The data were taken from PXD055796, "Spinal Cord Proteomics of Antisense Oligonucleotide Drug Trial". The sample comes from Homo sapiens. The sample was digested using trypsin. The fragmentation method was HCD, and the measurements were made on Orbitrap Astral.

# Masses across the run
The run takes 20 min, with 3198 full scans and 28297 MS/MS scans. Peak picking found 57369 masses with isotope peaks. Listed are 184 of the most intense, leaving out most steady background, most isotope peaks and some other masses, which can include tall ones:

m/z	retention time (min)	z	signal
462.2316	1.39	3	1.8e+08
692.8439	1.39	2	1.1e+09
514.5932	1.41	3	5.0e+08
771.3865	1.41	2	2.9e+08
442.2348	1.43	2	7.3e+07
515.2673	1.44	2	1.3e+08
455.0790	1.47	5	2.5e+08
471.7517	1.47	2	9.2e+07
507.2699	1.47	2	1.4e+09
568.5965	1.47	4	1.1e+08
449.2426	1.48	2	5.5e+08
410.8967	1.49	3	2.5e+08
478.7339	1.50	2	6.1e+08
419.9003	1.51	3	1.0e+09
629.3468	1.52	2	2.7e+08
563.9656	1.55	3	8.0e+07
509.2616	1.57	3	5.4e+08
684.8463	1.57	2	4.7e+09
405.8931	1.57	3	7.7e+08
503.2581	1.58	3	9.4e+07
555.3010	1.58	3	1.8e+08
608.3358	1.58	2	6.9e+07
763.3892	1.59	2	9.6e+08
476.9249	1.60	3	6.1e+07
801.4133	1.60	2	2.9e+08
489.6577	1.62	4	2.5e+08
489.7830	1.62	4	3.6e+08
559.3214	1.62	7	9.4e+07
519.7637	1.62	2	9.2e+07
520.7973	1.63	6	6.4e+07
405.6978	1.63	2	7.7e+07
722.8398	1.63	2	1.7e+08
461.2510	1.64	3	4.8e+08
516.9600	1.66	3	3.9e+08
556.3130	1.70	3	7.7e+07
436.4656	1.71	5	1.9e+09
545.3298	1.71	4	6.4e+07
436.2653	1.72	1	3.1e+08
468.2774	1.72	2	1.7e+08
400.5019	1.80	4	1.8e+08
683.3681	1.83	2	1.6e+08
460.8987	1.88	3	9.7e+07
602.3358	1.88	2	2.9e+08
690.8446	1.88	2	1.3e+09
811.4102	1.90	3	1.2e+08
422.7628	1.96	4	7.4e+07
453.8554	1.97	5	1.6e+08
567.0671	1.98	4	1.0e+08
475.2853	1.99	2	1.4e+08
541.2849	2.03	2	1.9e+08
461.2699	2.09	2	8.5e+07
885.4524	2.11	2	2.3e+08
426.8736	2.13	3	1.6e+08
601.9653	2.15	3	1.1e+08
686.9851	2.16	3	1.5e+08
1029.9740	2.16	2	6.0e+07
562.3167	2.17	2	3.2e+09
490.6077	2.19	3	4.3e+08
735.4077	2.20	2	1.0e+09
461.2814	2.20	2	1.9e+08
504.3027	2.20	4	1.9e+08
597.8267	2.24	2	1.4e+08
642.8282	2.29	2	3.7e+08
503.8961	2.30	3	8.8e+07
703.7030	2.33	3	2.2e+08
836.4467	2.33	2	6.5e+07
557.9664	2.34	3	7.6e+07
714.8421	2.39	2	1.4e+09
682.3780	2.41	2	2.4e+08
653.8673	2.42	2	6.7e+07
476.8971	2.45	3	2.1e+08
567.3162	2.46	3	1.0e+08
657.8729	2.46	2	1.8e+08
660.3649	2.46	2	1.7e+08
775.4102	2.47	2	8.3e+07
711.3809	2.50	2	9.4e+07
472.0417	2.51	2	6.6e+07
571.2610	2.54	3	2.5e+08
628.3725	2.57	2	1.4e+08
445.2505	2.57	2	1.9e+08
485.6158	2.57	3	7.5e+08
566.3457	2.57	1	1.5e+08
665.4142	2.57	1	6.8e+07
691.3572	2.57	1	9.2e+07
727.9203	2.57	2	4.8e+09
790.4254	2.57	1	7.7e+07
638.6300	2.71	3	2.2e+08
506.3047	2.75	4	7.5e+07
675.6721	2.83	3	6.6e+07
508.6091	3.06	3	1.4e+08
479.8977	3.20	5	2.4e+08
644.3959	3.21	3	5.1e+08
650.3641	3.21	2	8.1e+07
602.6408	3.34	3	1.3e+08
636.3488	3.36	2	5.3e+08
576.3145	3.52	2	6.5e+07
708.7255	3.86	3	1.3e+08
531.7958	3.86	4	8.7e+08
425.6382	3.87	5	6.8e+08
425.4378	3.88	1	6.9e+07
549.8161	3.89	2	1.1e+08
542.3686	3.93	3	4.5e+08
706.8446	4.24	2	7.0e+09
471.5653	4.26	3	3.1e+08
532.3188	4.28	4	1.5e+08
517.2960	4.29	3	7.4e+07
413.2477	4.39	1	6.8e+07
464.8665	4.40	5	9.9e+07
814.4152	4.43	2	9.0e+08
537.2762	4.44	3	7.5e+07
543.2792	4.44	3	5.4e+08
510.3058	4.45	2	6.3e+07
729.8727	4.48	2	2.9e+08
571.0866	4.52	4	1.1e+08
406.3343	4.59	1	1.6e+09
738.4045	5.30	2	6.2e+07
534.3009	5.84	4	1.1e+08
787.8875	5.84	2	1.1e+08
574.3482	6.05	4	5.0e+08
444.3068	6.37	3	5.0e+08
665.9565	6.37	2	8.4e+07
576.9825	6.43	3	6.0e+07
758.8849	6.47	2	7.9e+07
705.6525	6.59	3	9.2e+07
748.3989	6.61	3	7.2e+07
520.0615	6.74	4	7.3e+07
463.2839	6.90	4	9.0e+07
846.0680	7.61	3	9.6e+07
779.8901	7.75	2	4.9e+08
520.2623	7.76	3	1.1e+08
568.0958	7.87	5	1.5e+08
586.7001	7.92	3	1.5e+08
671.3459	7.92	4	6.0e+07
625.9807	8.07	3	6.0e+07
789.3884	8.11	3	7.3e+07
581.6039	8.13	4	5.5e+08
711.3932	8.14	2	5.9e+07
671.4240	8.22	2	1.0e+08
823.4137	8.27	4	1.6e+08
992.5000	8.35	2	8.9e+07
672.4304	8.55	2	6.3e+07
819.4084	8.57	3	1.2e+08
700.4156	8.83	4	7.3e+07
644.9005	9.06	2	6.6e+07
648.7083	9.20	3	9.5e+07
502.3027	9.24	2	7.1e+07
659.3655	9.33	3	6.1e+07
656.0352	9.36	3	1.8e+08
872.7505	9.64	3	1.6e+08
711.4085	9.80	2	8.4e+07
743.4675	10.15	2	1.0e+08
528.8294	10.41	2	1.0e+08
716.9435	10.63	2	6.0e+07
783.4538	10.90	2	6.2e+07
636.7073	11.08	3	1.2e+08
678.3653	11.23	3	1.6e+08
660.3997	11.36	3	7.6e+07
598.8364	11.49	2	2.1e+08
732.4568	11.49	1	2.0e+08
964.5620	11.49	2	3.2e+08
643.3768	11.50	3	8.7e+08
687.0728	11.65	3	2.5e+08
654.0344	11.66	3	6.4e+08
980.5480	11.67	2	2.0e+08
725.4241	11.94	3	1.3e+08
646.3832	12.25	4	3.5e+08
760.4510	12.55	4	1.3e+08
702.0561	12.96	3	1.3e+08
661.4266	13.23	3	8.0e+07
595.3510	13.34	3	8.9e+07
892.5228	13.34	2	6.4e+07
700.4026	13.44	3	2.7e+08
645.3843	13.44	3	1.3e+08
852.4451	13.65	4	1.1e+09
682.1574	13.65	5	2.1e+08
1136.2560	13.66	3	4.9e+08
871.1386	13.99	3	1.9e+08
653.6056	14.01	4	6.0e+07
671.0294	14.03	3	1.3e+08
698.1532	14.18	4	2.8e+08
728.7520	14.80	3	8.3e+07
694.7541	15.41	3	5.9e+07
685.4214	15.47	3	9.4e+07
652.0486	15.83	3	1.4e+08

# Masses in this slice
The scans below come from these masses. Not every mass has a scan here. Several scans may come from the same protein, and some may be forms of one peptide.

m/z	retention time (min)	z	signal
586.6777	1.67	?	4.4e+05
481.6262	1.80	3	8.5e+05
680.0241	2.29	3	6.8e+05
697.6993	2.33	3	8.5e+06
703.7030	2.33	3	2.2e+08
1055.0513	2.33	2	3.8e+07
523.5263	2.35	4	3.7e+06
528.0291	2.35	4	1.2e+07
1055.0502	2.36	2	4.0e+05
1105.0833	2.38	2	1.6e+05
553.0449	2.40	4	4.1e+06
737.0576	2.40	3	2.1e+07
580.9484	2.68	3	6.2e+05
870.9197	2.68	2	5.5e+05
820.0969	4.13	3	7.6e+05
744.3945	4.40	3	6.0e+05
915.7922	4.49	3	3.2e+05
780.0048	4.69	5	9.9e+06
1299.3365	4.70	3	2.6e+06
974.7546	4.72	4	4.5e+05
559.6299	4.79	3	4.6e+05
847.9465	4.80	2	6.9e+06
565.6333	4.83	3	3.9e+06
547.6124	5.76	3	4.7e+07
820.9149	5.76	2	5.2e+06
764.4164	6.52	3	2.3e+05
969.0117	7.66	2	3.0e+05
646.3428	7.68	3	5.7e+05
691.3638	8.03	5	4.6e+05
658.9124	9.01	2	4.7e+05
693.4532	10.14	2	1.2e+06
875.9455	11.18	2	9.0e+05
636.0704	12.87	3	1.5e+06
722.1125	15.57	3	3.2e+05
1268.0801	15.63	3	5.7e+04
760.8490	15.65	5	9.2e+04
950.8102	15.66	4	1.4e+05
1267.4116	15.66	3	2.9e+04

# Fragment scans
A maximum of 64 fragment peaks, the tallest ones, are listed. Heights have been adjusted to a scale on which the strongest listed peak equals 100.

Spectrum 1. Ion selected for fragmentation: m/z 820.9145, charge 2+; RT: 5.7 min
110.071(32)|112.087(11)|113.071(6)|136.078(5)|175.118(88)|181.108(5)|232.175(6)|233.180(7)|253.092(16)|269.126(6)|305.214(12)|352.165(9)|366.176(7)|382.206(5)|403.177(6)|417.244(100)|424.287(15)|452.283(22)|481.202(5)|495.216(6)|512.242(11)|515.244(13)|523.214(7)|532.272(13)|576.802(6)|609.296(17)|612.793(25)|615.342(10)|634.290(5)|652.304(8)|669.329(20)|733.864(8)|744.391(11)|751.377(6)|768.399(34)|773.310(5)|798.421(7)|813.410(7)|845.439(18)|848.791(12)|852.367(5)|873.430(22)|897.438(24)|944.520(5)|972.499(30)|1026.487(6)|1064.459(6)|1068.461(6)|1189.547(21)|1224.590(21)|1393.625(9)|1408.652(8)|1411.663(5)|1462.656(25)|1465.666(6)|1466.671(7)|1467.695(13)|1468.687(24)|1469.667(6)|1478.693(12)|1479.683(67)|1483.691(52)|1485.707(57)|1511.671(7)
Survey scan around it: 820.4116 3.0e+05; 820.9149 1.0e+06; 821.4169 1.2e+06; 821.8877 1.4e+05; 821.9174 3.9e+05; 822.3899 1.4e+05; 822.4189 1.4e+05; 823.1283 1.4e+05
ID: [+304.2071]-FYEEVHDLER, confident
Source protein: Nucleosome assembly protein 1-like 4 (NAP1L4, Q99733) (or a close relative)
Peak annotations:
y3: 417.244
y1: 175.118
y6: 768.399
imm. H: 110.071
b5: 972.499
b7 2+: 612.793
y7: 897.438
b1: 452.283
b4: 873.430
b7: 1224.590
y9: 1189.547
y5: 669.329
a4: 845.439
internal HD: 253.092
a1: 424.287
y4: 532.272
y4-NH3: 515.244
cleaved tag: 305.214
b3: 744.391
imm. R-NH3: 112.087
b2: 615.342
y5-NH3: 652.304
b9 2+: 733.864
internal EVH: 366.176
internal EEVH: 495.216
y8: 1026.487
y6-NH3: 751.377
imm. Y: 136.078
internal EVHD: 481.202

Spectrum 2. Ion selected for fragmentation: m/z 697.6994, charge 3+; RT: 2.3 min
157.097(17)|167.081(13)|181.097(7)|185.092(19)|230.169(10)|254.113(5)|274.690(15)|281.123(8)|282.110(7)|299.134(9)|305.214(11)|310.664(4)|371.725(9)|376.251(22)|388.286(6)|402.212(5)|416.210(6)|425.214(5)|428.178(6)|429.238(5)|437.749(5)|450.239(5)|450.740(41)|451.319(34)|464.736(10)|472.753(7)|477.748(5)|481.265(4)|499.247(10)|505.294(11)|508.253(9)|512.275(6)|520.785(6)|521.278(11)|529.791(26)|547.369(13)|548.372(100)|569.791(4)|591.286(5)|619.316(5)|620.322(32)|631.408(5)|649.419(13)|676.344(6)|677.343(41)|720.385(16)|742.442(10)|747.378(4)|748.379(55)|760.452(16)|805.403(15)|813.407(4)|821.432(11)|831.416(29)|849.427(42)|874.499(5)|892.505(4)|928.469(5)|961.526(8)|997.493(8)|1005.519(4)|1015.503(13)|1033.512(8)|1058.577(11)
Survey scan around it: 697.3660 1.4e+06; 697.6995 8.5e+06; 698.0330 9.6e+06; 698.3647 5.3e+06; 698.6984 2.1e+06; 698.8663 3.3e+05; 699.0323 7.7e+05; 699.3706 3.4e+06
ID: unassigned

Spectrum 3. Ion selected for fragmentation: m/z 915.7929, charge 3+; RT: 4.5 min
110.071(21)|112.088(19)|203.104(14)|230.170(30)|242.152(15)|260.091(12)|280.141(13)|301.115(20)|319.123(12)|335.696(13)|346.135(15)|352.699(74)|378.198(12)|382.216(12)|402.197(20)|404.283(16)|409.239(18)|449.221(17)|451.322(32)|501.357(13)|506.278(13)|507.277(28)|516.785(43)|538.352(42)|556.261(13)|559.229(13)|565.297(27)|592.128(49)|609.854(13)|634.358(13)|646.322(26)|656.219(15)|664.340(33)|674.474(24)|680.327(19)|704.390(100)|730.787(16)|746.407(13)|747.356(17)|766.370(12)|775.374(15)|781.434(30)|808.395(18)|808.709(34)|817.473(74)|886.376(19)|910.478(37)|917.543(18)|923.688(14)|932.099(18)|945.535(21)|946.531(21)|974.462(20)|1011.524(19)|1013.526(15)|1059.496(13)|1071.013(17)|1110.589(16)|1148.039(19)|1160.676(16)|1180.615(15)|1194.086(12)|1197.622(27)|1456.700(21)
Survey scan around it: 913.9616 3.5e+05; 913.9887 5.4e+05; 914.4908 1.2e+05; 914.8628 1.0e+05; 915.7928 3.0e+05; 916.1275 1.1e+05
ID: no peptide assigned

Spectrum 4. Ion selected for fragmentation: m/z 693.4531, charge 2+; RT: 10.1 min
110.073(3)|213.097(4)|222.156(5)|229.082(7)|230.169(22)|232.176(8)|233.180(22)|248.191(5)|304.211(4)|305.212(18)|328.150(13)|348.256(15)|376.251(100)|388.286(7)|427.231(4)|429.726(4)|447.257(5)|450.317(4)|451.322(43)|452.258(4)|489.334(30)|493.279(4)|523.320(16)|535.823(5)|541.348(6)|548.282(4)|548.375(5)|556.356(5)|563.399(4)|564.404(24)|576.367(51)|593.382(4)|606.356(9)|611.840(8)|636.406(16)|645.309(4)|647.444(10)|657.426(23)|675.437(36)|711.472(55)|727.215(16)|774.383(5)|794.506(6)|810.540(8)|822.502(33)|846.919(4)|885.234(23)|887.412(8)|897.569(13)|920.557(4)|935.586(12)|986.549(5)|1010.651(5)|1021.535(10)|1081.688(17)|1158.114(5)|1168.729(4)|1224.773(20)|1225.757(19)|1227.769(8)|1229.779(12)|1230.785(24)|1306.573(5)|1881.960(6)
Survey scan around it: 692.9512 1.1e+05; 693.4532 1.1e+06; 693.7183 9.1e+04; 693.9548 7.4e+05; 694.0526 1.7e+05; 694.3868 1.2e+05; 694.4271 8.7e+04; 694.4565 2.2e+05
ID: [+304.2071]-AISVFIK[+304.2071], tentative or [+304.2071]-ALSVFIK[+304.2071], tentative
The I/L forms fit the peaks equally well.
Source protein: Pituitary adenylate cyclase-activating polypeptide type I receptor (ADCYAP1R1, P41586) (or a close relative)
Peak annotations, taking the likeliest candidate:
b1: 376.251
y3: 711.472
b3: 576.367
y1: 451.322
b4: 675.437
b5: 822.502
b2: 489.334
y2: 564.404
b4-H2O: 657.426
cleaved tag: 305.212
a1: 348.256
y5: 897.569
b6: 935.586
a4: 647.444
y4: 810.540
a5: 794.506
y6: 1010.651
internal ISVF: 447.257
a3: 548.375

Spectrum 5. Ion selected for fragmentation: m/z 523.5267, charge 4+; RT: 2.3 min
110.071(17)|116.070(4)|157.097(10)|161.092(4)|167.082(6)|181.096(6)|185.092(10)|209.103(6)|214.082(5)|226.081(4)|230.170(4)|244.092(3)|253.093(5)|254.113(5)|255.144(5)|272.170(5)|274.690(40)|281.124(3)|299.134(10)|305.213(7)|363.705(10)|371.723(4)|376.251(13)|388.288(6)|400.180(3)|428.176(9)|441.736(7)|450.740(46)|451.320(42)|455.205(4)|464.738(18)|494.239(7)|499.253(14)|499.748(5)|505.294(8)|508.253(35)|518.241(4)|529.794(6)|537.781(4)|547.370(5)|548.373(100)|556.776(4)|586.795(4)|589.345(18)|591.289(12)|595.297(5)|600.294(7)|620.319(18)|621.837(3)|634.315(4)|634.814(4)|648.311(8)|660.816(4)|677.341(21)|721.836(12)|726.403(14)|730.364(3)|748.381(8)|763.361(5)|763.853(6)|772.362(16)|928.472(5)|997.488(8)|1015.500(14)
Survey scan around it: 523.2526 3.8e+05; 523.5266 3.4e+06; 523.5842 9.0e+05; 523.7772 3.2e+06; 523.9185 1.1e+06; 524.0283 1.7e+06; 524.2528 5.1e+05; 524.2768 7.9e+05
ID: [+304.2071]-AEDGATPS[-18.0106]PSNETPK[+304.2071], tentative or [+304.2071]-AEDGAT[-18.0106]PSPSNETPK[+304.2071], tentative
These differ only in where the modification sits.
Source protein: Myristoylated alanine-rich C-kinase substrate (MARCKS, P29966), if the peptide is right
Peak annotations, taking the likeliest candidate:
y2: 548.373
y1: 451.320
y2 2+: 274.690
b4: 677.341
b3: 620.319
b8: 1015.500
b1: 376.251
internal PS: 185.092
internal PS-CO: 157.097
internal PSN: 299.134
internal PSNE: 428.176
b5: 748.381
b8-H2O: 997.488
b2: 505.294
cleaved tag: 305.213
internal PS[-18.0106]: 167.082
y7-H2O 2+: 529.794
b7-H2O: 928.472
internal S[-18.0106]PS: 254.113
internal NE-H2O: 226.081
internal PSN-H2O: 281.124
y9 2+: 621.837
b5-H2O: 730.364
internal NE: 244.092

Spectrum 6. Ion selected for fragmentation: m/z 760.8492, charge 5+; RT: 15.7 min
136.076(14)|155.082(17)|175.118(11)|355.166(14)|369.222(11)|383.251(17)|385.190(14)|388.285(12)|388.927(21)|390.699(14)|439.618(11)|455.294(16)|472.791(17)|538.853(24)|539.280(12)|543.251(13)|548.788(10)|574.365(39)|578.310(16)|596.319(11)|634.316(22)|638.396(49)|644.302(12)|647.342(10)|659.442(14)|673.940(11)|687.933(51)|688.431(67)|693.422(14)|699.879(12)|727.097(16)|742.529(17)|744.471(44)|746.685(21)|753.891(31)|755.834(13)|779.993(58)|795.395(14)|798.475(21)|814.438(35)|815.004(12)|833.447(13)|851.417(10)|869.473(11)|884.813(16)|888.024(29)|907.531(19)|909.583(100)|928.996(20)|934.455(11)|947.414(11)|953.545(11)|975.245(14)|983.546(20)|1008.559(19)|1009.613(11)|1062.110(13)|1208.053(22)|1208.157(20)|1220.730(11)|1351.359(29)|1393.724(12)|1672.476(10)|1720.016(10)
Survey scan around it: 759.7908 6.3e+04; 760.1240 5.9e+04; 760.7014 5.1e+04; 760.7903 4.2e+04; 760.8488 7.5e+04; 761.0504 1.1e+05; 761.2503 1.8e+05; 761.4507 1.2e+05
ID: [+304.2071]-K[+304.2071]PEIAQVIASYTATGPEQLTLAPGQLILIR, fairly confident
Source protein: Intersectin-1 (ITSN1, Q15811)
Peak annotations:
y8: 909.583
b7 2+ isotope: 688.431
b9 2+: 779.993
b7 2+: 687.933
b6 2+: 638.396
b8 2+: 744.471
b5 2+: 574.365
b4 2+: 538.853
y8 2+: 455.294
imm. Y: 136.076
b10-NH3 2+: 815.004
internal PEIAQ: 539.280
y1: 175.118

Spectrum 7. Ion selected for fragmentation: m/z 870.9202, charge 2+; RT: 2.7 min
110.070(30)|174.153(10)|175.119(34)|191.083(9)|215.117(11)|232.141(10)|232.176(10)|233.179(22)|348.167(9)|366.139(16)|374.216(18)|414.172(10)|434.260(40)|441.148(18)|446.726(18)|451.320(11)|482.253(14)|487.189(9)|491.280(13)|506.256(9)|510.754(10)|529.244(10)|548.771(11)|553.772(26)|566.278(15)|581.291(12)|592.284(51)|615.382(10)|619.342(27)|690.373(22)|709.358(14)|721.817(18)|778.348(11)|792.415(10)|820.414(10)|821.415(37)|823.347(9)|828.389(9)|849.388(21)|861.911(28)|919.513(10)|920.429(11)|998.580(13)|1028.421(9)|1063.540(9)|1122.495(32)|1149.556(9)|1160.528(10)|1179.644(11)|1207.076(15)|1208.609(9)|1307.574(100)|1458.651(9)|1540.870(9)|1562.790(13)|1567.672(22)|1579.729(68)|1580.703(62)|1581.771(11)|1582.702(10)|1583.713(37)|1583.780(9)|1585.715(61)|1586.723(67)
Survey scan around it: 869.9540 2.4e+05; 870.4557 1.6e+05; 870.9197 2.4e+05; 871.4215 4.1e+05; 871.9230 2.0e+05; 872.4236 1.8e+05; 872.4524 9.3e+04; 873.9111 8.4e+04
ID: [+304.2071]-EGGAAMAAGESMAQR, confident
Source protein: Oligoribonuclease, mitochondrial (REXO2, Q9Y3B8)
Peak annotations:
y14: 1307.574
y5: 592.284
b1: 434.260
b6: 821.415
y1: 175.119
y11: 1122.495
precursor-H2O 2+: 861.911
b4: 619.342
b5: 690.373
y8: 849.388
y3: 374.216
b2: 491.280
y9: 920.429
y7: 778.348
b10: 1149.556

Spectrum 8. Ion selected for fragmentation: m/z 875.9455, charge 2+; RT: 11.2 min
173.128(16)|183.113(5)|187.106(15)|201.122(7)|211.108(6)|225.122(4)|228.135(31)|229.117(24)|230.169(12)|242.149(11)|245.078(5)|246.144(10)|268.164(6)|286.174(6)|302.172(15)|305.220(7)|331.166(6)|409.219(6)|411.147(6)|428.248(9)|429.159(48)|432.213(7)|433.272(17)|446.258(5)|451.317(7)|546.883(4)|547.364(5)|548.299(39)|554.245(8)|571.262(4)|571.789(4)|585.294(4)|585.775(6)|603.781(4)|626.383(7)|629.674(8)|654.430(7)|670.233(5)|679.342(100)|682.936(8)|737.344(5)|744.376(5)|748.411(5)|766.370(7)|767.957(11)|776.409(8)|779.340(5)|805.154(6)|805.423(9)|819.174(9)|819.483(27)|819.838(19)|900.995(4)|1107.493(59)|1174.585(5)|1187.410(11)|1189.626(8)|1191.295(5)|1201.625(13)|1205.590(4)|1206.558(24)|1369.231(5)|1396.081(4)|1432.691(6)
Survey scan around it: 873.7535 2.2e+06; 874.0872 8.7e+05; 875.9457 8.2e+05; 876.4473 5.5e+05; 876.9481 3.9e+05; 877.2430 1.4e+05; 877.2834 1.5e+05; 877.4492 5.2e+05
ID: [+304.2071]-QDMPSEDVVSLQV, confident
Source protein: Vacuolar protein sorting-associated protein 35 (VPS35, Q96QK1)
Peak annotations:
b3: 679.342
b7: 1107.493
internal PSED: 429.159
b2: 548.299
y2-H2O: 228.135
y2-NH3: 229.117
b8: 1206.558
b1: 433.272
y2: 246.144
y4-H2O: 428.248
y6-H2O: 626.383
internal VVS: 286.174
internal VVS-H2O: 268.164
y4: 446.258

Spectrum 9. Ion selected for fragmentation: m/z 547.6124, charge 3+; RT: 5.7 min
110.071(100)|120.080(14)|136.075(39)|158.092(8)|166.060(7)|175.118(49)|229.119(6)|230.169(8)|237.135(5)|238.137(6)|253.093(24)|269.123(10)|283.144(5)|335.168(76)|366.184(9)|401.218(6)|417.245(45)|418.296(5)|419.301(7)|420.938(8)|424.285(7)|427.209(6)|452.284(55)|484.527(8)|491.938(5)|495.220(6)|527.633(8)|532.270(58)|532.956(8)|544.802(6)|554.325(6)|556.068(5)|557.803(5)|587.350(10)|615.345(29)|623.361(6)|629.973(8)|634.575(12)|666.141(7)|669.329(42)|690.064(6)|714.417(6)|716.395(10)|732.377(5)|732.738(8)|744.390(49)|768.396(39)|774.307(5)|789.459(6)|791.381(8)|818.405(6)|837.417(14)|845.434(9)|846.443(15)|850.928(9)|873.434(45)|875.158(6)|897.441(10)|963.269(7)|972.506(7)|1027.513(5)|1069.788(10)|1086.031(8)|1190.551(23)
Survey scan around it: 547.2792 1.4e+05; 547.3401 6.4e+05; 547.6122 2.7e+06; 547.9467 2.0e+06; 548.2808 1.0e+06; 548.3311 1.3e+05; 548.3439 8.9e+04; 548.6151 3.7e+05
The same neutral mass as scan 1, at another charge and at about the same time. Shared peaks include that scan's b4, b5, y1, y3, y4, y5, y6 and y7.
ID: [+304.2071]-FYEEVHDLER, confident
Source protein: Nucleosome assembly protein 1-like 4 (NAP1L4, Q99733) (or a close relative)
Peak annotations:
imm. H: 110.071
y5 2+: 335.168
y4: 532.270
b1: 452.284
y1: 175.118
b3: 744.390
b4: 873.434
y3: 417.245
y5: 669.329
imm. Y: 136.075
y6: 768.396
b2: 615.345
internal HD: 253.093
imm. F: 120.080
y7: 897.441
a2: 587.350
a3: 716.395
a4: 845.434
y1-NH3: 158.092
a1: 424.285
b5: 972.506
internal EEVH: 495.220
internal EV: 229.119
internal VH: 237.135

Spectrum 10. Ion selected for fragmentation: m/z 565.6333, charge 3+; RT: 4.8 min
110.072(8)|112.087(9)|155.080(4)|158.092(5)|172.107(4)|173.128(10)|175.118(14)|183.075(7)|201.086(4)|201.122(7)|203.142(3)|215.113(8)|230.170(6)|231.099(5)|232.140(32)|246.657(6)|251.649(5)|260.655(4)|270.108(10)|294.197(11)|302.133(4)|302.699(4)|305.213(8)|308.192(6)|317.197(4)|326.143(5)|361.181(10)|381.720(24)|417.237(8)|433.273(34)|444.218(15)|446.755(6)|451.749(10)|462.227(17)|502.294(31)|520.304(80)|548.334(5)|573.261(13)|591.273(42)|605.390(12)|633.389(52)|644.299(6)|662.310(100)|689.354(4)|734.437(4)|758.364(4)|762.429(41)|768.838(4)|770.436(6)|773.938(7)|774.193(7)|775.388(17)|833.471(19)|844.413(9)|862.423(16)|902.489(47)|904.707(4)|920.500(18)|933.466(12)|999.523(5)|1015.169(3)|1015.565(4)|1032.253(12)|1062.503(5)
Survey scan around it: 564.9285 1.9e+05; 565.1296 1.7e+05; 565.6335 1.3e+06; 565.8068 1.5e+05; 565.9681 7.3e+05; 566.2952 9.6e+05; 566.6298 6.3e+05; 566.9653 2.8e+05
ID: [+304.2071]-QSLEASLAETEGR, confident
Source protein: Keratin, type I cytoskeletal 10 (KRT10, P13645) (or a close relative), a common contaminant
Peak annotations:
y6: 662.310
b2: 520.304
b3: 633.389
b6-H2O: 902.489
y5: 591.273
b4: 762.429
b1: 433.273
y2: 232.140
b2-H2O: 502.294
b5: 833.471
b6: 920.500
y7: 775.388
y4: 462.227
y8: 862.423
y4-H2O: 444.218
y1: 175.118
y5-H2O: 573.261
a3: 605.390
y9: 933.466
internal SL-CO: 173.128
y3: 361.181
imm. R-NH3: 112.087
y8-H2O: 844.413
y2-NH3: 215.113
cleaved tag: 305.213
internal SL: 201.122
internal EA-H2O: 183.075
y6-H2O: 644.299
internal ET: 231.099
y1-NH3: 158.092
y10: 1062.503
internal AET: 302.133
internal EA: 201.086
b7-H2O: 1015.565
y7-NH3: 758.364
a4: 734.437

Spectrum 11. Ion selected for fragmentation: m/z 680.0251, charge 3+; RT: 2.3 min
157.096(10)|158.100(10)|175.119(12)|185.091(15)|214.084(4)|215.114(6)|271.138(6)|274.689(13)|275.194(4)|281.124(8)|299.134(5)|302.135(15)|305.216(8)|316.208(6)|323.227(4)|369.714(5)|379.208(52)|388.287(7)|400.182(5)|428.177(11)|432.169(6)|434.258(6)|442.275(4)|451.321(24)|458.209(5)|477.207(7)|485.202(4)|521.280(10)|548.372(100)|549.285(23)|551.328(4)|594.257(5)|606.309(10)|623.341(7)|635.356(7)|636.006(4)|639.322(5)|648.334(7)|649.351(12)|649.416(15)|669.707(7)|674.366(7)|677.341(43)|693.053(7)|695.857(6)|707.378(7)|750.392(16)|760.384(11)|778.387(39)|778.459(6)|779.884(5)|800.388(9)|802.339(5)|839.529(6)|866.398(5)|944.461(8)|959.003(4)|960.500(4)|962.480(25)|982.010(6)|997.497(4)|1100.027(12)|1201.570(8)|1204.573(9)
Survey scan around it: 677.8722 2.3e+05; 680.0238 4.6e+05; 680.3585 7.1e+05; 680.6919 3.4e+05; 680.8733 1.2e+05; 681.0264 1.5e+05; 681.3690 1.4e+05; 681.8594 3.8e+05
ID: [+304.2071]-EDGATPSPSNETPK[+304.2071], confident
Source protein: Myristoylated alanine-rich C-kinase substrate (MARCKS, P29966)
Peak annotations:
y2: 548.372
b4: 677.341
b5: 778.387
b7: 962.480
y1: 451.321
b2: 549.285
a5: 750.392
y3: 649.416
internal PS: 185.091
y2 2+: 274.689
a4: 649.351
b5-H2O: 760.384
internal PSNE: 428.177
internal PS-CO: 157.096
b3: 606.309
a2: 521.280
cleaved tag: 305.216
b7-H2O: 944.461
internal PSN-H2O: 281.124
y3-H2O 2+: 316.208
internal SNET: 432.169
b1: 434.258
y4: 778.459
internal PSN: 299.134

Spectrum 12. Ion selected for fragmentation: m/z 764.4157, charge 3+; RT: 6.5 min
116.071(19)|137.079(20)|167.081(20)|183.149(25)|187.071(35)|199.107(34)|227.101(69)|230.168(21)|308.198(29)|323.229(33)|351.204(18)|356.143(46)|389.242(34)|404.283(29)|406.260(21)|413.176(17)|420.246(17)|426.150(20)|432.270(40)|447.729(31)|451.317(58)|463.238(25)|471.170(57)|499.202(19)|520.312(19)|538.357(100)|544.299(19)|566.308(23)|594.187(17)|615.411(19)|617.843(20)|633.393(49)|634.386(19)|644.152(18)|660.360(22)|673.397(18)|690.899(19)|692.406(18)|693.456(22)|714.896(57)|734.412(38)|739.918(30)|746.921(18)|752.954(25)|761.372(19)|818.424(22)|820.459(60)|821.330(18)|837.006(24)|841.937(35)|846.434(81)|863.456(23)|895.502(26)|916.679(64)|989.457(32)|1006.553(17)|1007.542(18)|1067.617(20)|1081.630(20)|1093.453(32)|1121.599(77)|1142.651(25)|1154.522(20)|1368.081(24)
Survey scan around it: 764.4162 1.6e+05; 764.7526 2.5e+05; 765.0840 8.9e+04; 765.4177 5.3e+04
ID: [+304.2071]-QSR[+0.9840]GEPPLPEEDLSK[+304.2071], fairly confident
Source protein: Eukaryotic translation initiation factor 3 subunit H (EIF3H, O15372)
Peak annotations:
y2: 538.357
b5-NH3: 846.434
y7: 1121.599
y1: 451.317
internal PEED: 471.170
y10 2+: 714.896
internal PEE: 356.143
b4: 734.412
internal PPL: 308.198
y5: 895.502
b5: 863.456
b3-NH3: 660.360
y8 2+: 617.843
b2: 520.312
y6-H2O: 1006.553

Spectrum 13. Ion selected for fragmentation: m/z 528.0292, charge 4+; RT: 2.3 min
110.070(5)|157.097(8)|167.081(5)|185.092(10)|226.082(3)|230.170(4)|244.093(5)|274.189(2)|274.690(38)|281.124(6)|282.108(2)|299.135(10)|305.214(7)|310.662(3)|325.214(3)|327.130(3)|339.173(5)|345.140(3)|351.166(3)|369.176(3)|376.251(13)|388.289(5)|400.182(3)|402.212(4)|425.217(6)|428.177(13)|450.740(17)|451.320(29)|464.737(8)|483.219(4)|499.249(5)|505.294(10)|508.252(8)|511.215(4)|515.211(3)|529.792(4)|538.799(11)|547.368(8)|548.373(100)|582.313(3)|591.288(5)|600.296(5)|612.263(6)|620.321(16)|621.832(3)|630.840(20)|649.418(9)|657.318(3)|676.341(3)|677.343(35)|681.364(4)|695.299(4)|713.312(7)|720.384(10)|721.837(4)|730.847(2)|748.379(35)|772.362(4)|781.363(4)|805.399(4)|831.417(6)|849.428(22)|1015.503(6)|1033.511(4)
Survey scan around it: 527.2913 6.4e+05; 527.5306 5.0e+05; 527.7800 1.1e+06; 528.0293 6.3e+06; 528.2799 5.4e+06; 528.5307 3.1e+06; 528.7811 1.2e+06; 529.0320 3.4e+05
Relative to scan 11, the neutral mass is about 71.03 Da heavier. The peaks in common include that scan's y1, y2, y2 2+ and y3. Shifted by that mass: scan 11's b1 to 505.294 (b2 here), b2 to 620.321 (b3 here), b3 to 677.343 (b4 here), b4 to 748.379 (b5 here), b5 to 849.428 (b6 here).
ID: [+304.2071]-AEDGATPSPSNETPK[+304.2071], confident
Source protein: Myristoylated alanine-rich C-kinase substrate (MARCKS, P29966)
Peak annotations:
y2: 548.373
y2 2+: 274.690
b5: 748.379
b4: 677.343
y1: 451.320
b6: 849.428
y9 2+: 630.840
b3: 620.321
b1: 376.251
internal PSNE: 428.177
y7 2+: 538.799
internal PS: 185.092
b2: 505.294
internal PSN: 299.135
a5: 720.384
y3: 649.418
internal PS-CO: 157.097
cleaved tag: 305.214
b6-H2O: 831.417
internal PSPSNE: 612.263
internal PSN-H2O: 281.124
b8-H2O: 1015.503
internal NE: 244.093
internal PS-H2O: 167.081
y7-H2O 2+: 529.792
y10 2+: 681.364
b8: 1033.511
internal PSPSN: 483.219
y9-H2O 2+: 621.832
internal NET-H2O: 327.130
internal PSPS: 369.176
internal NET: 345.140
internal NE-H2O: 226.082
y8 2+: 582.313
y3 2+: 325.214

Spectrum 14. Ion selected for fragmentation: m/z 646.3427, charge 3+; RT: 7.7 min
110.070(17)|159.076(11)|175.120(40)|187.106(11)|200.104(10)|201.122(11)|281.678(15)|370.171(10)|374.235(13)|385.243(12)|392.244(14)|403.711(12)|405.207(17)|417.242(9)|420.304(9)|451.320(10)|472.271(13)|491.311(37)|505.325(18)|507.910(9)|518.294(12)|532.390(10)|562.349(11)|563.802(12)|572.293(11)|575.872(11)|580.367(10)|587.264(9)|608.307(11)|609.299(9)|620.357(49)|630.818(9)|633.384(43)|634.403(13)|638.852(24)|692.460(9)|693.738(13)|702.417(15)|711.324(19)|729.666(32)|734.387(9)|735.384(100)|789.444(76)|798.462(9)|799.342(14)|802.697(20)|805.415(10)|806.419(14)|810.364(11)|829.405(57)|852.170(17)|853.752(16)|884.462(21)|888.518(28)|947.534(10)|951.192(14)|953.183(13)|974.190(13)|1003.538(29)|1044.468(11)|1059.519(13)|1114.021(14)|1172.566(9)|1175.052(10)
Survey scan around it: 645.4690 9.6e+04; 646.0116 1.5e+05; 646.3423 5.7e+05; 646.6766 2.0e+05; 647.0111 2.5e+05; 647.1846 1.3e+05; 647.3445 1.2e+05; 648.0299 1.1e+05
ID: [+304.2071]-SVEDAQDVSLALTQ[+0.9840]R, confident
Source protein: Collagen alpha-3(VI) chain (COL6A3, P12111)
Peak annotations:
b4: 735.384
y7: 789.444
b3: 620.357
y1: 175.120
b2: 491.311
y9: 1003.538
y8: 888.518
y3: 405.207
y6: 702.417
b1: 392.244
b5: 806.419
y4: 518.294
internal SLAL: 385.243
y5-NH3: 572.293

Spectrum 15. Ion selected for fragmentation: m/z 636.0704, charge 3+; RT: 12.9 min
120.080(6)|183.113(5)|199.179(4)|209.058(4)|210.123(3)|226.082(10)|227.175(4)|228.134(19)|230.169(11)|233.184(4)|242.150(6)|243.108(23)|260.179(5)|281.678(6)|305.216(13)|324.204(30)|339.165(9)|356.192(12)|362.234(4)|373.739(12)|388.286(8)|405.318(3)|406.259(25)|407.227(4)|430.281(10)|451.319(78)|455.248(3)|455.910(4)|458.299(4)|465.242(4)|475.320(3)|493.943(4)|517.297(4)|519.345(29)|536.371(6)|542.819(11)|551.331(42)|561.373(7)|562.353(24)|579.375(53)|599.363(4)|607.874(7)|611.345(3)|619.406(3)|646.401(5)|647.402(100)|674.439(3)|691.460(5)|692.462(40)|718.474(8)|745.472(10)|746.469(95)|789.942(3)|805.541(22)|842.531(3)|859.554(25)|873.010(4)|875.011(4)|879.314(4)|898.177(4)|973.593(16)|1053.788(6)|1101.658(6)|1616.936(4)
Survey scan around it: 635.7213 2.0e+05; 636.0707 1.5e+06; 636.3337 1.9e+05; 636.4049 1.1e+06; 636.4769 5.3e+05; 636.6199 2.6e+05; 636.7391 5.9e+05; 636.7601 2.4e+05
ID: [+304.2071]-TIQVLNQLIQK[+304.2071], confident
Source protein: Vacuolar protein sorting-associated protein 35 (VPS35, Q96QK1)
Peak annotations:
b3: 647.402
b4: 746.469
y1: 451.319
y2: 579.375
y3: 692.462
b2: 519.345
b5: 859.554
b1: 406.259
y2-NH3: 562.353
internal NQ: 243.108
y4: 805.541
internal QV: 228.134
b6: 973.593
cleaved tag: 305.216
internal LNQ: 356.192
a4: 718.474
y2-NH3 2+: 281.678
internal IQ: 242.150
b7: 1101.658
internal LI-CO: 199.179
internal LI: 227.175
a3: 619.406
b5-NH3: 842.531

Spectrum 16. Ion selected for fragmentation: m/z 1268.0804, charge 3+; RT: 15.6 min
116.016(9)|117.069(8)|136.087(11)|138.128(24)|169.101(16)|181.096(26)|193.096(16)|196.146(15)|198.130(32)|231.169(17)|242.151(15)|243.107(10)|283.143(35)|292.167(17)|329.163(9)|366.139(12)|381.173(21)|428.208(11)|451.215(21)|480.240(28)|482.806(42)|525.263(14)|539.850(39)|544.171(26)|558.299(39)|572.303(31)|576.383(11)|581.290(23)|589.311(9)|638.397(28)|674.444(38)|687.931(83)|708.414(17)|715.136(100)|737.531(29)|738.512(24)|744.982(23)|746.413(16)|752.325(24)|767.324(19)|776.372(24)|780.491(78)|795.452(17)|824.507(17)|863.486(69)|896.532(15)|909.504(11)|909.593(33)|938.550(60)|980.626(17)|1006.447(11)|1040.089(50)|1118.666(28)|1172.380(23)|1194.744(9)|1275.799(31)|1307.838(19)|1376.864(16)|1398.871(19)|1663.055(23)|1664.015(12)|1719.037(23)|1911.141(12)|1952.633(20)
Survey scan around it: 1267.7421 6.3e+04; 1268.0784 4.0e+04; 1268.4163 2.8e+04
ID: [+304.2071]-K[+304.2071]PEIAQVIASYTATGPEQLTLAPGQLILIR selected as M+2, fairly confident
Source protein: Intersectin-1 (ITSN1, Q15811)
Peak annotations:
b7 2+: 687.931
y8: 909.593
b6: 1275.799
b1: 737.531
b16 2+: 1118.666
b6 2+: 638.397
y16: 1719.037
y12: 1307.838
y9: 980.626
b11-NH3 2+: 896.532
y11: 1194.744

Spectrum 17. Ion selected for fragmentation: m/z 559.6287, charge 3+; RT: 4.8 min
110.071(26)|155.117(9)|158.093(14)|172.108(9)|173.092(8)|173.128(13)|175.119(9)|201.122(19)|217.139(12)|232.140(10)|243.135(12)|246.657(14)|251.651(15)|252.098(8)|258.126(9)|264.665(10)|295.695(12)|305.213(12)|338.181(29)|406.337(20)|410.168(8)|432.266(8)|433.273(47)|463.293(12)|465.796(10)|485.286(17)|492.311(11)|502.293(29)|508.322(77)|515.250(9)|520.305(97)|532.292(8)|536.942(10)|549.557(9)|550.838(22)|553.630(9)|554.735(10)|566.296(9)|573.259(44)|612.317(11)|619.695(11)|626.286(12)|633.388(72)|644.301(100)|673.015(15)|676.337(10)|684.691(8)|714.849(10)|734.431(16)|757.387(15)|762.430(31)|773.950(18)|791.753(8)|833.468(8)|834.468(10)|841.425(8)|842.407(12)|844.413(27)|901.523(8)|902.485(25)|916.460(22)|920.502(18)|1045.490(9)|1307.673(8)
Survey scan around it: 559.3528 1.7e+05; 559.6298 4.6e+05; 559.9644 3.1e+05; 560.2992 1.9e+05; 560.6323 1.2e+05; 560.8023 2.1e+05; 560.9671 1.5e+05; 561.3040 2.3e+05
Relative to scan 10, this peptide measures about 18.01 Da lighter. Recurring here: scan 10's b1, b2, b3, b4, b5, b6, y1 and y2. Shifted by that mass: scan 10's y5 to 573.259, y6 to 644.301, y7 to 757.387, y8 to 844.413.
ID: [+304.2071]-QSLEASLAET[-18.0106]EGR, tentative or [+304.2071]-QSLEASLAE[-18.0106]TEGR, doubtful or [+304.2071]-QSLEASLAETE[-18.0106]GR, doubtful
These differ only in where the modification sits.
Source protein: Keratin, type I cytoskeletal 10 (KRT10, P13645) (or a close relative), a common contaminant
Peak annotations, taking the likeliest candidate:
y6: 644.301
b2: 520.305
b3: 633.388
b1: 433.273
y5: 573.259
b4: 762.430
b2-H2O: 502.293
y8: 844.413
b6-H2O: 902.485
internal SL: 201.122
b6: 920.502
a4: 734.431
y7: 757.387
y1-NH3: 158.093
internal SL-CO: 173.128
y6-H2O: 626.286
internal LE: 243.135
cleaved tag: 305.213
a2: 492.311
y2: 232.140
precursor-H2O 3+: 553.630
y1: 175.119
b5: 833.468

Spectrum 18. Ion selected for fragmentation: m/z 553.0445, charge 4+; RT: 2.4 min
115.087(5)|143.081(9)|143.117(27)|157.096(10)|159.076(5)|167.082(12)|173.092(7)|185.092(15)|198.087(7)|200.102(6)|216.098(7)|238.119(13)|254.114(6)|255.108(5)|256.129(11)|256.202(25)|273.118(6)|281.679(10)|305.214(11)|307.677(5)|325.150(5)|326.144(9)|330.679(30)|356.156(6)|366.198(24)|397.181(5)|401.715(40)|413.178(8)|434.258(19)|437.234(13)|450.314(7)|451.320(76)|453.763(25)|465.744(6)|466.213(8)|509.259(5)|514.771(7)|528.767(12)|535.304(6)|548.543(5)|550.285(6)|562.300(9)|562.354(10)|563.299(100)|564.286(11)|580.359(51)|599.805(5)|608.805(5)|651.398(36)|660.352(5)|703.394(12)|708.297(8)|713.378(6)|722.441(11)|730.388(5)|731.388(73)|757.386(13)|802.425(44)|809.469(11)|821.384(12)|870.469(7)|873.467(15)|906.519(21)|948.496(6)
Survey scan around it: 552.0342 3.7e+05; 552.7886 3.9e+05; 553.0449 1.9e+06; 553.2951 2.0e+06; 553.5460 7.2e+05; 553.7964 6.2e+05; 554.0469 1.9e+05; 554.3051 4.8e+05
ID: [+304.2071]-EEPAAAGSGAASPSAAEK[+304.2071], confident
Source protein: Myristoylated alanine-rich C-kinase substrate (MARCKS, P29966)
Peak annotations:
b2: 563.299
y1: 451.320
b4: 731.388
y2: 580.359
b5: 802.425
y3: 651.398
y6 2+: 453.763
y6: 906.519
b1: 434.258
internal SP: 185.092
b6: 873.467
internal ASP-H2O: 238.119
a4: 703.394
internal SP-H2O: 167.082
y4: 722.441
y5: 809.469
internal ASP: 256.129
cleaved tag: 305.214
y2-H2O: 562.354
internal SP-CO: 157.096
y2-H2O 2+: 281.679
internal AA: 143.081
internal AGS-H2O: 198.087
internal AGS: 216.098
internal AAG: 200.102
internal AGSG: 273.118
b4-H2O: 713.378
a2: 535.304
internal AA-CO: 115.087
precursor-H2O 4+: 548.543
b3: 660.352
internal AS: 159.076

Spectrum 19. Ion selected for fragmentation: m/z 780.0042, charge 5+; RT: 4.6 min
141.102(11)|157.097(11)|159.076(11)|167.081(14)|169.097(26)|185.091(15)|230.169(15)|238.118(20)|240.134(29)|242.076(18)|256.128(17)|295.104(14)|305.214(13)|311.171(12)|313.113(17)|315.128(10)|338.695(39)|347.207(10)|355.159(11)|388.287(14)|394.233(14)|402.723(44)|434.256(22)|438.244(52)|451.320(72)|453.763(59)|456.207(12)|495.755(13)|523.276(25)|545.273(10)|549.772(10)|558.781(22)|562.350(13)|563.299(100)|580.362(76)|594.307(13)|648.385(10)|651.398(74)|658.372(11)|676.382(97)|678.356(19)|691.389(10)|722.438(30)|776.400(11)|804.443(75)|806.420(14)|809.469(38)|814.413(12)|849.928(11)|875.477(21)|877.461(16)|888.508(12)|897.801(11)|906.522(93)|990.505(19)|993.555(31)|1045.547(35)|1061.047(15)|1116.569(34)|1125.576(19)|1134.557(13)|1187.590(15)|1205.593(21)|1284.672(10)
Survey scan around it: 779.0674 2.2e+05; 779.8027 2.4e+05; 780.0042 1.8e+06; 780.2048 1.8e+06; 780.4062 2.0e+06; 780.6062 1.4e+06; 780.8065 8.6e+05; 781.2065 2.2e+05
Compared with scan 18, this peptide measures about 1686.84 Da heavier. Recurring here: scan 18's b2, y1, y2, y3, y4, y5, y6 and y6 2+.
ID: [+304.2071]-EELQAN[+0.9840]GSAPAADK[+304.2071]EEPAAAGSGAASPSAAEK[+304.2071], confident
Source protein: Myristoylated alanine-rich C-kinase substrate (MARCKS, P29966)
Peak annotations:
b2: 563.299
b3: 676.382
y6: 906.522
y2: 580.362
b4: 804.443
y3: 651.398
y1: 451.320
y6 2+: 453.763
y5: 809.469
y7: 993.555
y4: 722.438
internal APA: 240.134
internal AP: 169.097
b1: 434.256
b5: 875.477
b9: 1205.593
internal SAP-H2O: 238.118
b16 2+: 1125.576
b6: 990.505
internal SAP: 256.128
b9-H2O: 1187.590
internal SP: 185.091
b15 2+: 1061.047
internal DK[+304.2071]EE: 806.420
internal SP-H2O: 167.081
y2-H2O: 562.350
b8: 1134.557
cleaved tag: 305.214
y6-H2O: 888.508
internal APAA: 311.171
internal PSAAE: 456.207
internal PAAD: 355.159
internal AP-CO: 141.102
b3-H2O: 658.372
internal SP-CO: 157.097
internal SA: 159.076
precursor-H2O 5+: 776.400
y23 3+: 897.801
internal K[+304.2071]EE: 691.389
internal QAN[+0.9840]: 315.128
a3: 648.385

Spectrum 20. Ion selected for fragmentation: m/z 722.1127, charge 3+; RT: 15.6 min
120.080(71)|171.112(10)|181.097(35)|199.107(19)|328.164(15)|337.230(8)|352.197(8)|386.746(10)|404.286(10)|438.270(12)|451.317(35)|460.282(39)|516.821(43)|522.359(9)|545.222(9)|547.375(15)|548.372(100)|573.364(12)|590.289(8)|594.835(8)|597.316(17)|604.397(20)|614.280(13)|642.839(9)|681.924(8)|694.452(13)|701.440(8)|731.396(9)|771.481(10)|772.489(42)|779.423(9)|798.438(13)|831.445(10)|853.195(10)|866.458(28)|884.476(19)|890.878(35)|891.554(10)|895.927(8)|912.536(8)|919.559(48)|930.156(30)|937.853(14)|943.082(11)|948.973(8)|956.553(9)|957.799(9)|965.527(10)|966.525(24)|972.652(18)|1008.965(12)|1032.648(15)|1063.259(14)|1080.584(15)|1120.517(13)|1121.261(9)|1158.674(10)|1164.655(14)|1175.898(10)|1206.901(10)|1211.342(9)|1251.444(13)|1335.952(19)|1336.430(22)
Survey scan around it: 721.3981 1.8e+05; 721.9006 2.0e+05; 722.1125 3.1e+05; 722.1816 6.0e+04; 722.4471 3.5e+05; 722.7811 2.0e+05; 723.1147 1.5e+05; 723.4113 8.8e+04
ID: [+304.2071]-VLSPAFILAAESLPK[+304.2071], confident
Source protein: Collagen alpha-3(VI) chain (COL6A3, P12111)
Peak annotations:
y2: 548.372
imm. F: 120.080
b6: 919.559
b5: 772.489
y1: 451.317
b3: 604.397
b7: 1032.648
b1: 404.286
b4: 701.440

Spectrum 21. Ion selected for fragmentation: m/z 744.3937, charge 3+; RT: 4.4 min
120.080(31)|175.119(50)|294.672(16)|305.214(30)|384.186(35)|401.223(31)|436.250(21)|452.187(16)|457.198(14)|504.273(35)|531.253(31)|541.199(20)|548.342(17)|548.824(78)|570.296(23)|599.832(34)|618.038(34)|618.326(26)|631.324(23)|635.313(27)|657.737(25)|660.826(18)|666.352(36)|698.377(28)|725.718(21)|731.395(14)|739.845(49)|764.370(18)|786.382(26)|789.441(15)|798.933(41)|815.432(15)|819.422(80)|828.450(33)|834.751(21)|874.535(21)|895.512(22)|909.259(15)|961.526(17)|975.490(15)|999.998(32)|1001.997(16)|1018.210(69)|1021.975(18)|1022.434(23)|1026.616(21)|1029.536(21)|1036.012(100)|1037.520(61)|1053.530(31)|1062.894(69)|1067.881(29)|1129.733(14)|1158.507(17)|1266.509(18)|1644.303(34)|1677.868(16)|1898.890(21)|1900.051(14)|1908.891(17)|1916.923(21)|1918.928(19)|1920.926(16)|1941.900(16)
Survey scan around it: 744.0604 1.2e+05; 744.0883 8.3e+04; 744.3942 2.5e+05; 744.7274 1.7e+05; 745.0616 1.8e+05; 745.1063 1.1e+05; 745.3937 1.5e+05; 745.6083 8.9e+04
ID: [+304.2071]-K[+304.2071]TEELEEESFPER, fairly confident
Source protein: Thyroid hormone receptor-associated protein 3 (THRAP3, Q9Y2W1)
Peak annotations:
b4 2+: 548.824
y1: 175.119
b8 2+: 798.933
y3-NH3: 384.186
y4-NH3: 531.253
imm. F: 120.080
cleaved tag: 305.214
y5: 635.313
y8: 1022.434
y6: 764.370

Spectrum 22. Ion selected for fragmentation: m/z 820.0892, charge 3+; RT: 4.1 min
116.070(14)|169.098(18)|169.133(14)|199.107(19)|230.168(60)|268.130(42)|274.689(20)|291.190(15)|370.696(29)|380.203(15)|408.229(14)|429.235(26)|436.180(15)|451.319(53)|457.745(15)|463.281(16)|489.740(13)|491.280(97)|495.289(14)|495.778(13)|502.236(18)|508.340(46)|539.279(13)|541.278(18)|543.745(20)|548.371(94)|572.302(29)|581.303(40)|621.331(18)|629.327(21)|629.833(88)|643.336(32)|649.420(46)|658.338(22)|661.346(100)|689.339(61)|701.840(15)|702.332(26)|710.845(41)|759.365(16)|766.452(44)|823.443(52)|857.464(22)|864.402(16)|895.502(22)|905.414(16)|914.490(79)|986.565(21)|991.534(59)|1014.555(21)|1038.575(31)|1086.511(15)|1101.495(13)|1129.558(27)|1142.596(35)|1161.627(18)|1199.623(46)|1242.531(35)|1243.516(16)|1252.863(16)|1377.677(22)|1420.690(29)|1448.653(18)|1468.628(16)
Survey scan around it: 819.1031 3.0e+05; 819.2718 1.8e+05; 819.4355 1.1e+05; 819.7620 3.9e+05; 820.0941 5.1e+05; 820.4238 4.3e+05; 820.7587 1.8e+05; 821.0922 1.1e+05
ID: [+304.2071]-RN[+0.9840]REEEWDPEYTPK[+304.2071], doubtful or [+304.2071]-R[+0.9840]NREEEWDPEYTPK[+304.2071], doubtful
These differ only in where the modification sits.
Source protein: Thyroid hormone receptor-associated protein 3 (THRAP3, Q9Y2W1), if the peptide is right
Peak annotations, taking the likeliest candidate:
y8-H2O 2+: 661.346
y2: 548.371
y1: 451.319
y3: 649.420
b8 2+: 710.845
y6: 1038.575
b8: 1420.690
b8-NH3 2+: 702.332
y2 2+: 274.689
b11 2+: 905.414
b9 2+: 759.365
b8-H2O 2+: 701.840

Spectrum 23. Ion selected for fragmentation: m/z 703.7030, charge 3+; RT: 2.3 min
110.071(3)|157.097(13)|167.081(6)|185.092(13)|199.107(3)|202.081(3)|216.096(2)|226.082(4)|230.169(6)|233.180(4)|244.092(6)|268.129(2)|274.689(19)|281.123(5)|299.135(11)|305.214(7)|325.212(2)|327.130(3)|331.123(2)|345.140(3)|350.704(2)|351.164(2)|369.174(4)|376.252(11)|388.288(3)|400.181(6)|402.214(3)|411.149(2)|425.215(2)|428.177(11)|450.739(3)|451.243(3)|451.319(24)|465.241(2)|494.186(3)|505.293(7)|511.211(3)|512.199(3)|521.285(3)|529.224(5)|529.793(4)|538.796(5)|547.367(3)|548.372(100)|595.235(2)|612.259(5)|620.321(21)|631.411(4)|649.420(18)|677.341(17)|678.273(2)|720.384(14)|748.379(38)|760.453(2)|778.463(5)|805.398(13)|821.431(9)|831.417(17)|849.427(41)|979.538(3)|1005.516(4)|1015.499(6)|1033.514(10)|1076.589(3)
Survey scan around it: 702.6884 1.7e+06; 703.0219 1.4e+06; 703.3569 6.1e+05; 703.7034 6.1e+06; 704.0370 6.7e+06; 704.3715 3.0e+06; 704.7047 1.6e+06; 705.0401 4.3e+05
Same neutral mass as scan 13, at another charge and at about the same time. Recurring here: that scan's b6, b8, y1, y2, y2 2+, y3, y3 2+ and y7 2+.
ID: [+304.2071]-AEDGATPSPSNETPK[+304.2071], confident
Source protein: Myristoylated alanine-rich C-kinase substrate (MARCKS, P29966)
Peak annotations:
y2: 548.372
b6: 849.427
b5: 748.379
y1: 451.319
b3: 620.321
y2 2+: 274.689
y3: 649.420
b6-H2O: 831.417
b4: 677.341
a5: 720.384
internal PS: 185.092
internal PS-CO: 157.097
b1: 376.252
internal PSNE: 428.177
internal PSN: 299.135
b8: 1033.514
a6: 821.431
cleaved tag: 305.214
b2: 505.293
b8-H2O: 1015.499
internal PS-H2O: 167.081
internal NE: 244.092
internal PSPSNE: 612.259
internal PSNET: 529.224
internal PSN-H2O: 281.123
y4: 778.463
y7 2+: 538.796
internal PSPS: 369.174
y3-H2O: 631.411
internal NE-H2O: 226.082
y7-H2O 2+: 529.793
a8: 1005.516
y7: 1076.589
internal NET: 345.140
y6: 979.538
internal NET-H2O: 327.130
internal SN: 202.081
internal TP: 199.107
y4-H2O: 760.453
y3 2+: 325.212
internal NE-CO: 216.096
internal SNE: 331.123

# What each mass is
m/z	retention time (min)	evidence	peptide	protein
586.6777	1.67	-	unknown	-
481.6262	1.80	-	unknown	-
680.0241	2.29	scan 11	[+304.2071]-EDGATPSPSNETPK[+304.2071]	MARCKS
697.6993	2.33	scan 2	unknown	-
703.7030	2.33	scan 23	[+304.2071]-AEDGATPSPSNETPK[+304.2071]	MARCKS
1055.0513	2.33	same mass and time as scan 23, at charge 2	[+304.2071]-AEDGATPSPSNETPK[+304.2071]	MARCKS
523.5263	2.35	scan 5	[+304.2071]-AEDGATPS[-18.0106]PSNETPK[+304.2071] (only a guess)	MARCKS, if the peptide is right
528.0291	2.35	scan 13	[+304.2071]-AEDGATPSPSNETPK[+304.2071]	MARCKS
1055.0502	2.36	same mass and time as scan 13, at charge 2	[+304.2071]-AEDGATPSPSNETPK[+304.2071]	MARCKS
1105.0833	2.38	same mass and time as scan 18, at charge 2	[+304.2071]-EEPAAAGSGAASPSAAEK[+304.2071]	MARCKS
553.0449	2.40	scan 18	[+304.2071]-EEPAAAGSGAASPSAAEK[+304.2071]	MARCKS
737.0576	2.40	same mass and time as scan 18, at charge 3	[+304.2071]-EEPAAAGSGAASPSAAEK[+304.2071]	MARCKS
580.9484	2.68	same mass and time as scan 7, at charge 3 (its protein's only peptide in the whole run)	[+304.2071]-EGGAAMAAGESMAQR	REXO2 (rests on one peptide)
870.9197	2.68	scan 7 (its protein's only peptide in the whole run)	[+304.2071]-EGGAAMAAGESMAQR	REXO2 (rests on one peptide)
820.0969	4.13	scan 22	[+304.2071]-RN[+0.9840]REEEWDPEYTPK[+304.2071] (only a guess)	THRAP3, if the peptide is right
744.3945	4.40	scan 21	[+304.2071]-K[+304.2071]TEELEEESFPER	THRAP3
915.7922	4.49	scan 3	unknown	-
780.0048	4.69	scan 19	[+304.2071]-EELQAN[+0.9840]GSAPAADK[+304.2071]EEPAAAGSGAASPSAAEK[+304.2071]	MARCKS
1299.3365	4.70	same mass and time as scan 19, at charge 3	[+304.2071]-EELQAN[+0.9840]GSAPAADK[+304.2071]EEPAAAGSGAASPSAAEK[+304.2071]	MARCKS
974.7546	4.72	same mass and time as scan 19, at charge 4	[+304.2071]-EELQAN[+0.9840]GSAPAADK[+304.2071]EEPAAAGSGAASPSAAEK[+304.2071]	MARCKS
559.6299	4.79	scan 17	[+304.2071]-QSLEASLAET[-18.0106]EGR (site uncertain)	KRT10 (or a close relative), a contaminant
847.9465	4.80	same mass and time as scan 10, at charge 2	[+304.2071]-QSLEASLAETEGR	KRT10 (or a close relative), a contaminant
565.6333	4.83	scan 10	[+304.2071]-QSLEASLAETEGR	KRT10 (or a close relative), a contaminant
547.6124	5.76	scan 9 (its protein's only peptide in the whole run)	[+304.2071]-FYEEVHDLER	NAP1L4 (or a close relative) (rests on one peptide)
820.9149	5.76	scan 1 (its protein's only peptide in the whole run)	[+304.2071]-FYEEVHDLER	NAP1L4 (or a close relative) (rests on one peptide)
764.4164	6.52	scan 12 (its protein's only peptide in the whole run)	[+304.2071]-QSR[+0.9840]GEPPLPEEDLSK[+304.2071]	EIF3H (rests on one peptide)
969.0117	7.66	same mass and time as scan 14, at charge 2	[+304.2071]-SVEDAQDVSLALTQ[+0.9840]R	COL6A3
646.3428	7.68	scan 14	[+304.2071]-SVEDAQDVSLALTQ[+0.9840]R	COL6A3
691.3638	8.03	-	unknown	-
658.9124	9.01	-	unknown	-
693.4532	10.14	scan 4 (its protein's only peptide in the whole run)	[+304.2071]-AISVFIK[+304.2071] (I or L uncertain)	ADCYAP1R1 (or a close relative) (rests on one peptide)
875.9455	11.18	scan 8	[+304.2071]-QDMPSEDVVSLQV	VPS35
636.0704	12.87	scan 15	[+304.2071]-TIQVLNQLIQK[+304.2071]	VPS35
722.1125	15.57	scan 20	[+304.2071]-VLSPAFILAAESLPK[+304.2071]	COL6A3
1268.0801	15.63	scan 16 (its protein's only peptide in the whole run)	[+304.2071]-K[+304.2071]PEIAQVIASYTATGPEQLTLAPGQLILIR selected as M+2	ITSN1 (rests on one peptide)
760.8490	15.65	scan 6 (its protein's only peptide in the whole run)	[+304.2071]-K[+304.2071]PEIAQVIASYTATGPEQLTLAPGQLILIR	ITSN1 (rests on one peptide)
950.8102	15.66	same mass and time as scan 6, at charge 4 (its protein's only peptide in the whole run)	[+304.2071]-K[+304.2071]PEIAQVIASYTATGPEQLTLAPGQLILIR	ITSN1 (rests on one peptide)
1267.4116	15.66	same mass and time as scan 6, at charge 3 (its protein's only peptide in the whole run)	[+304.2071]-K[+304.2071]PEIAQVIASYTATGPEQLTLAPGQLILIR	ITSN1 (rests on one peptide)

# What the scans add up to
- Scans 8 and 15: 2 peptides of Vacuolar protein sorting-associated protein 35 (VPS35, Q96QK1). These scans cover residues 340-352 and 739-749 of its 796 residues.
- Scans 11, 13, 18, 19 and 23: 4 peptides of Myristoylated alanine-rich C-kinase substrate (MARCKS, P29966). These scans cover residues 56-87 and 138-152 of its 332 residues. Scan 5 may belong here too.
- Scans 14 and 20: 2 peptides of Collagen alpha-3(VI) chain (COL6A3, P12111). These scans cover residues 987-1001 and 1755-1769 of its 3177 residues.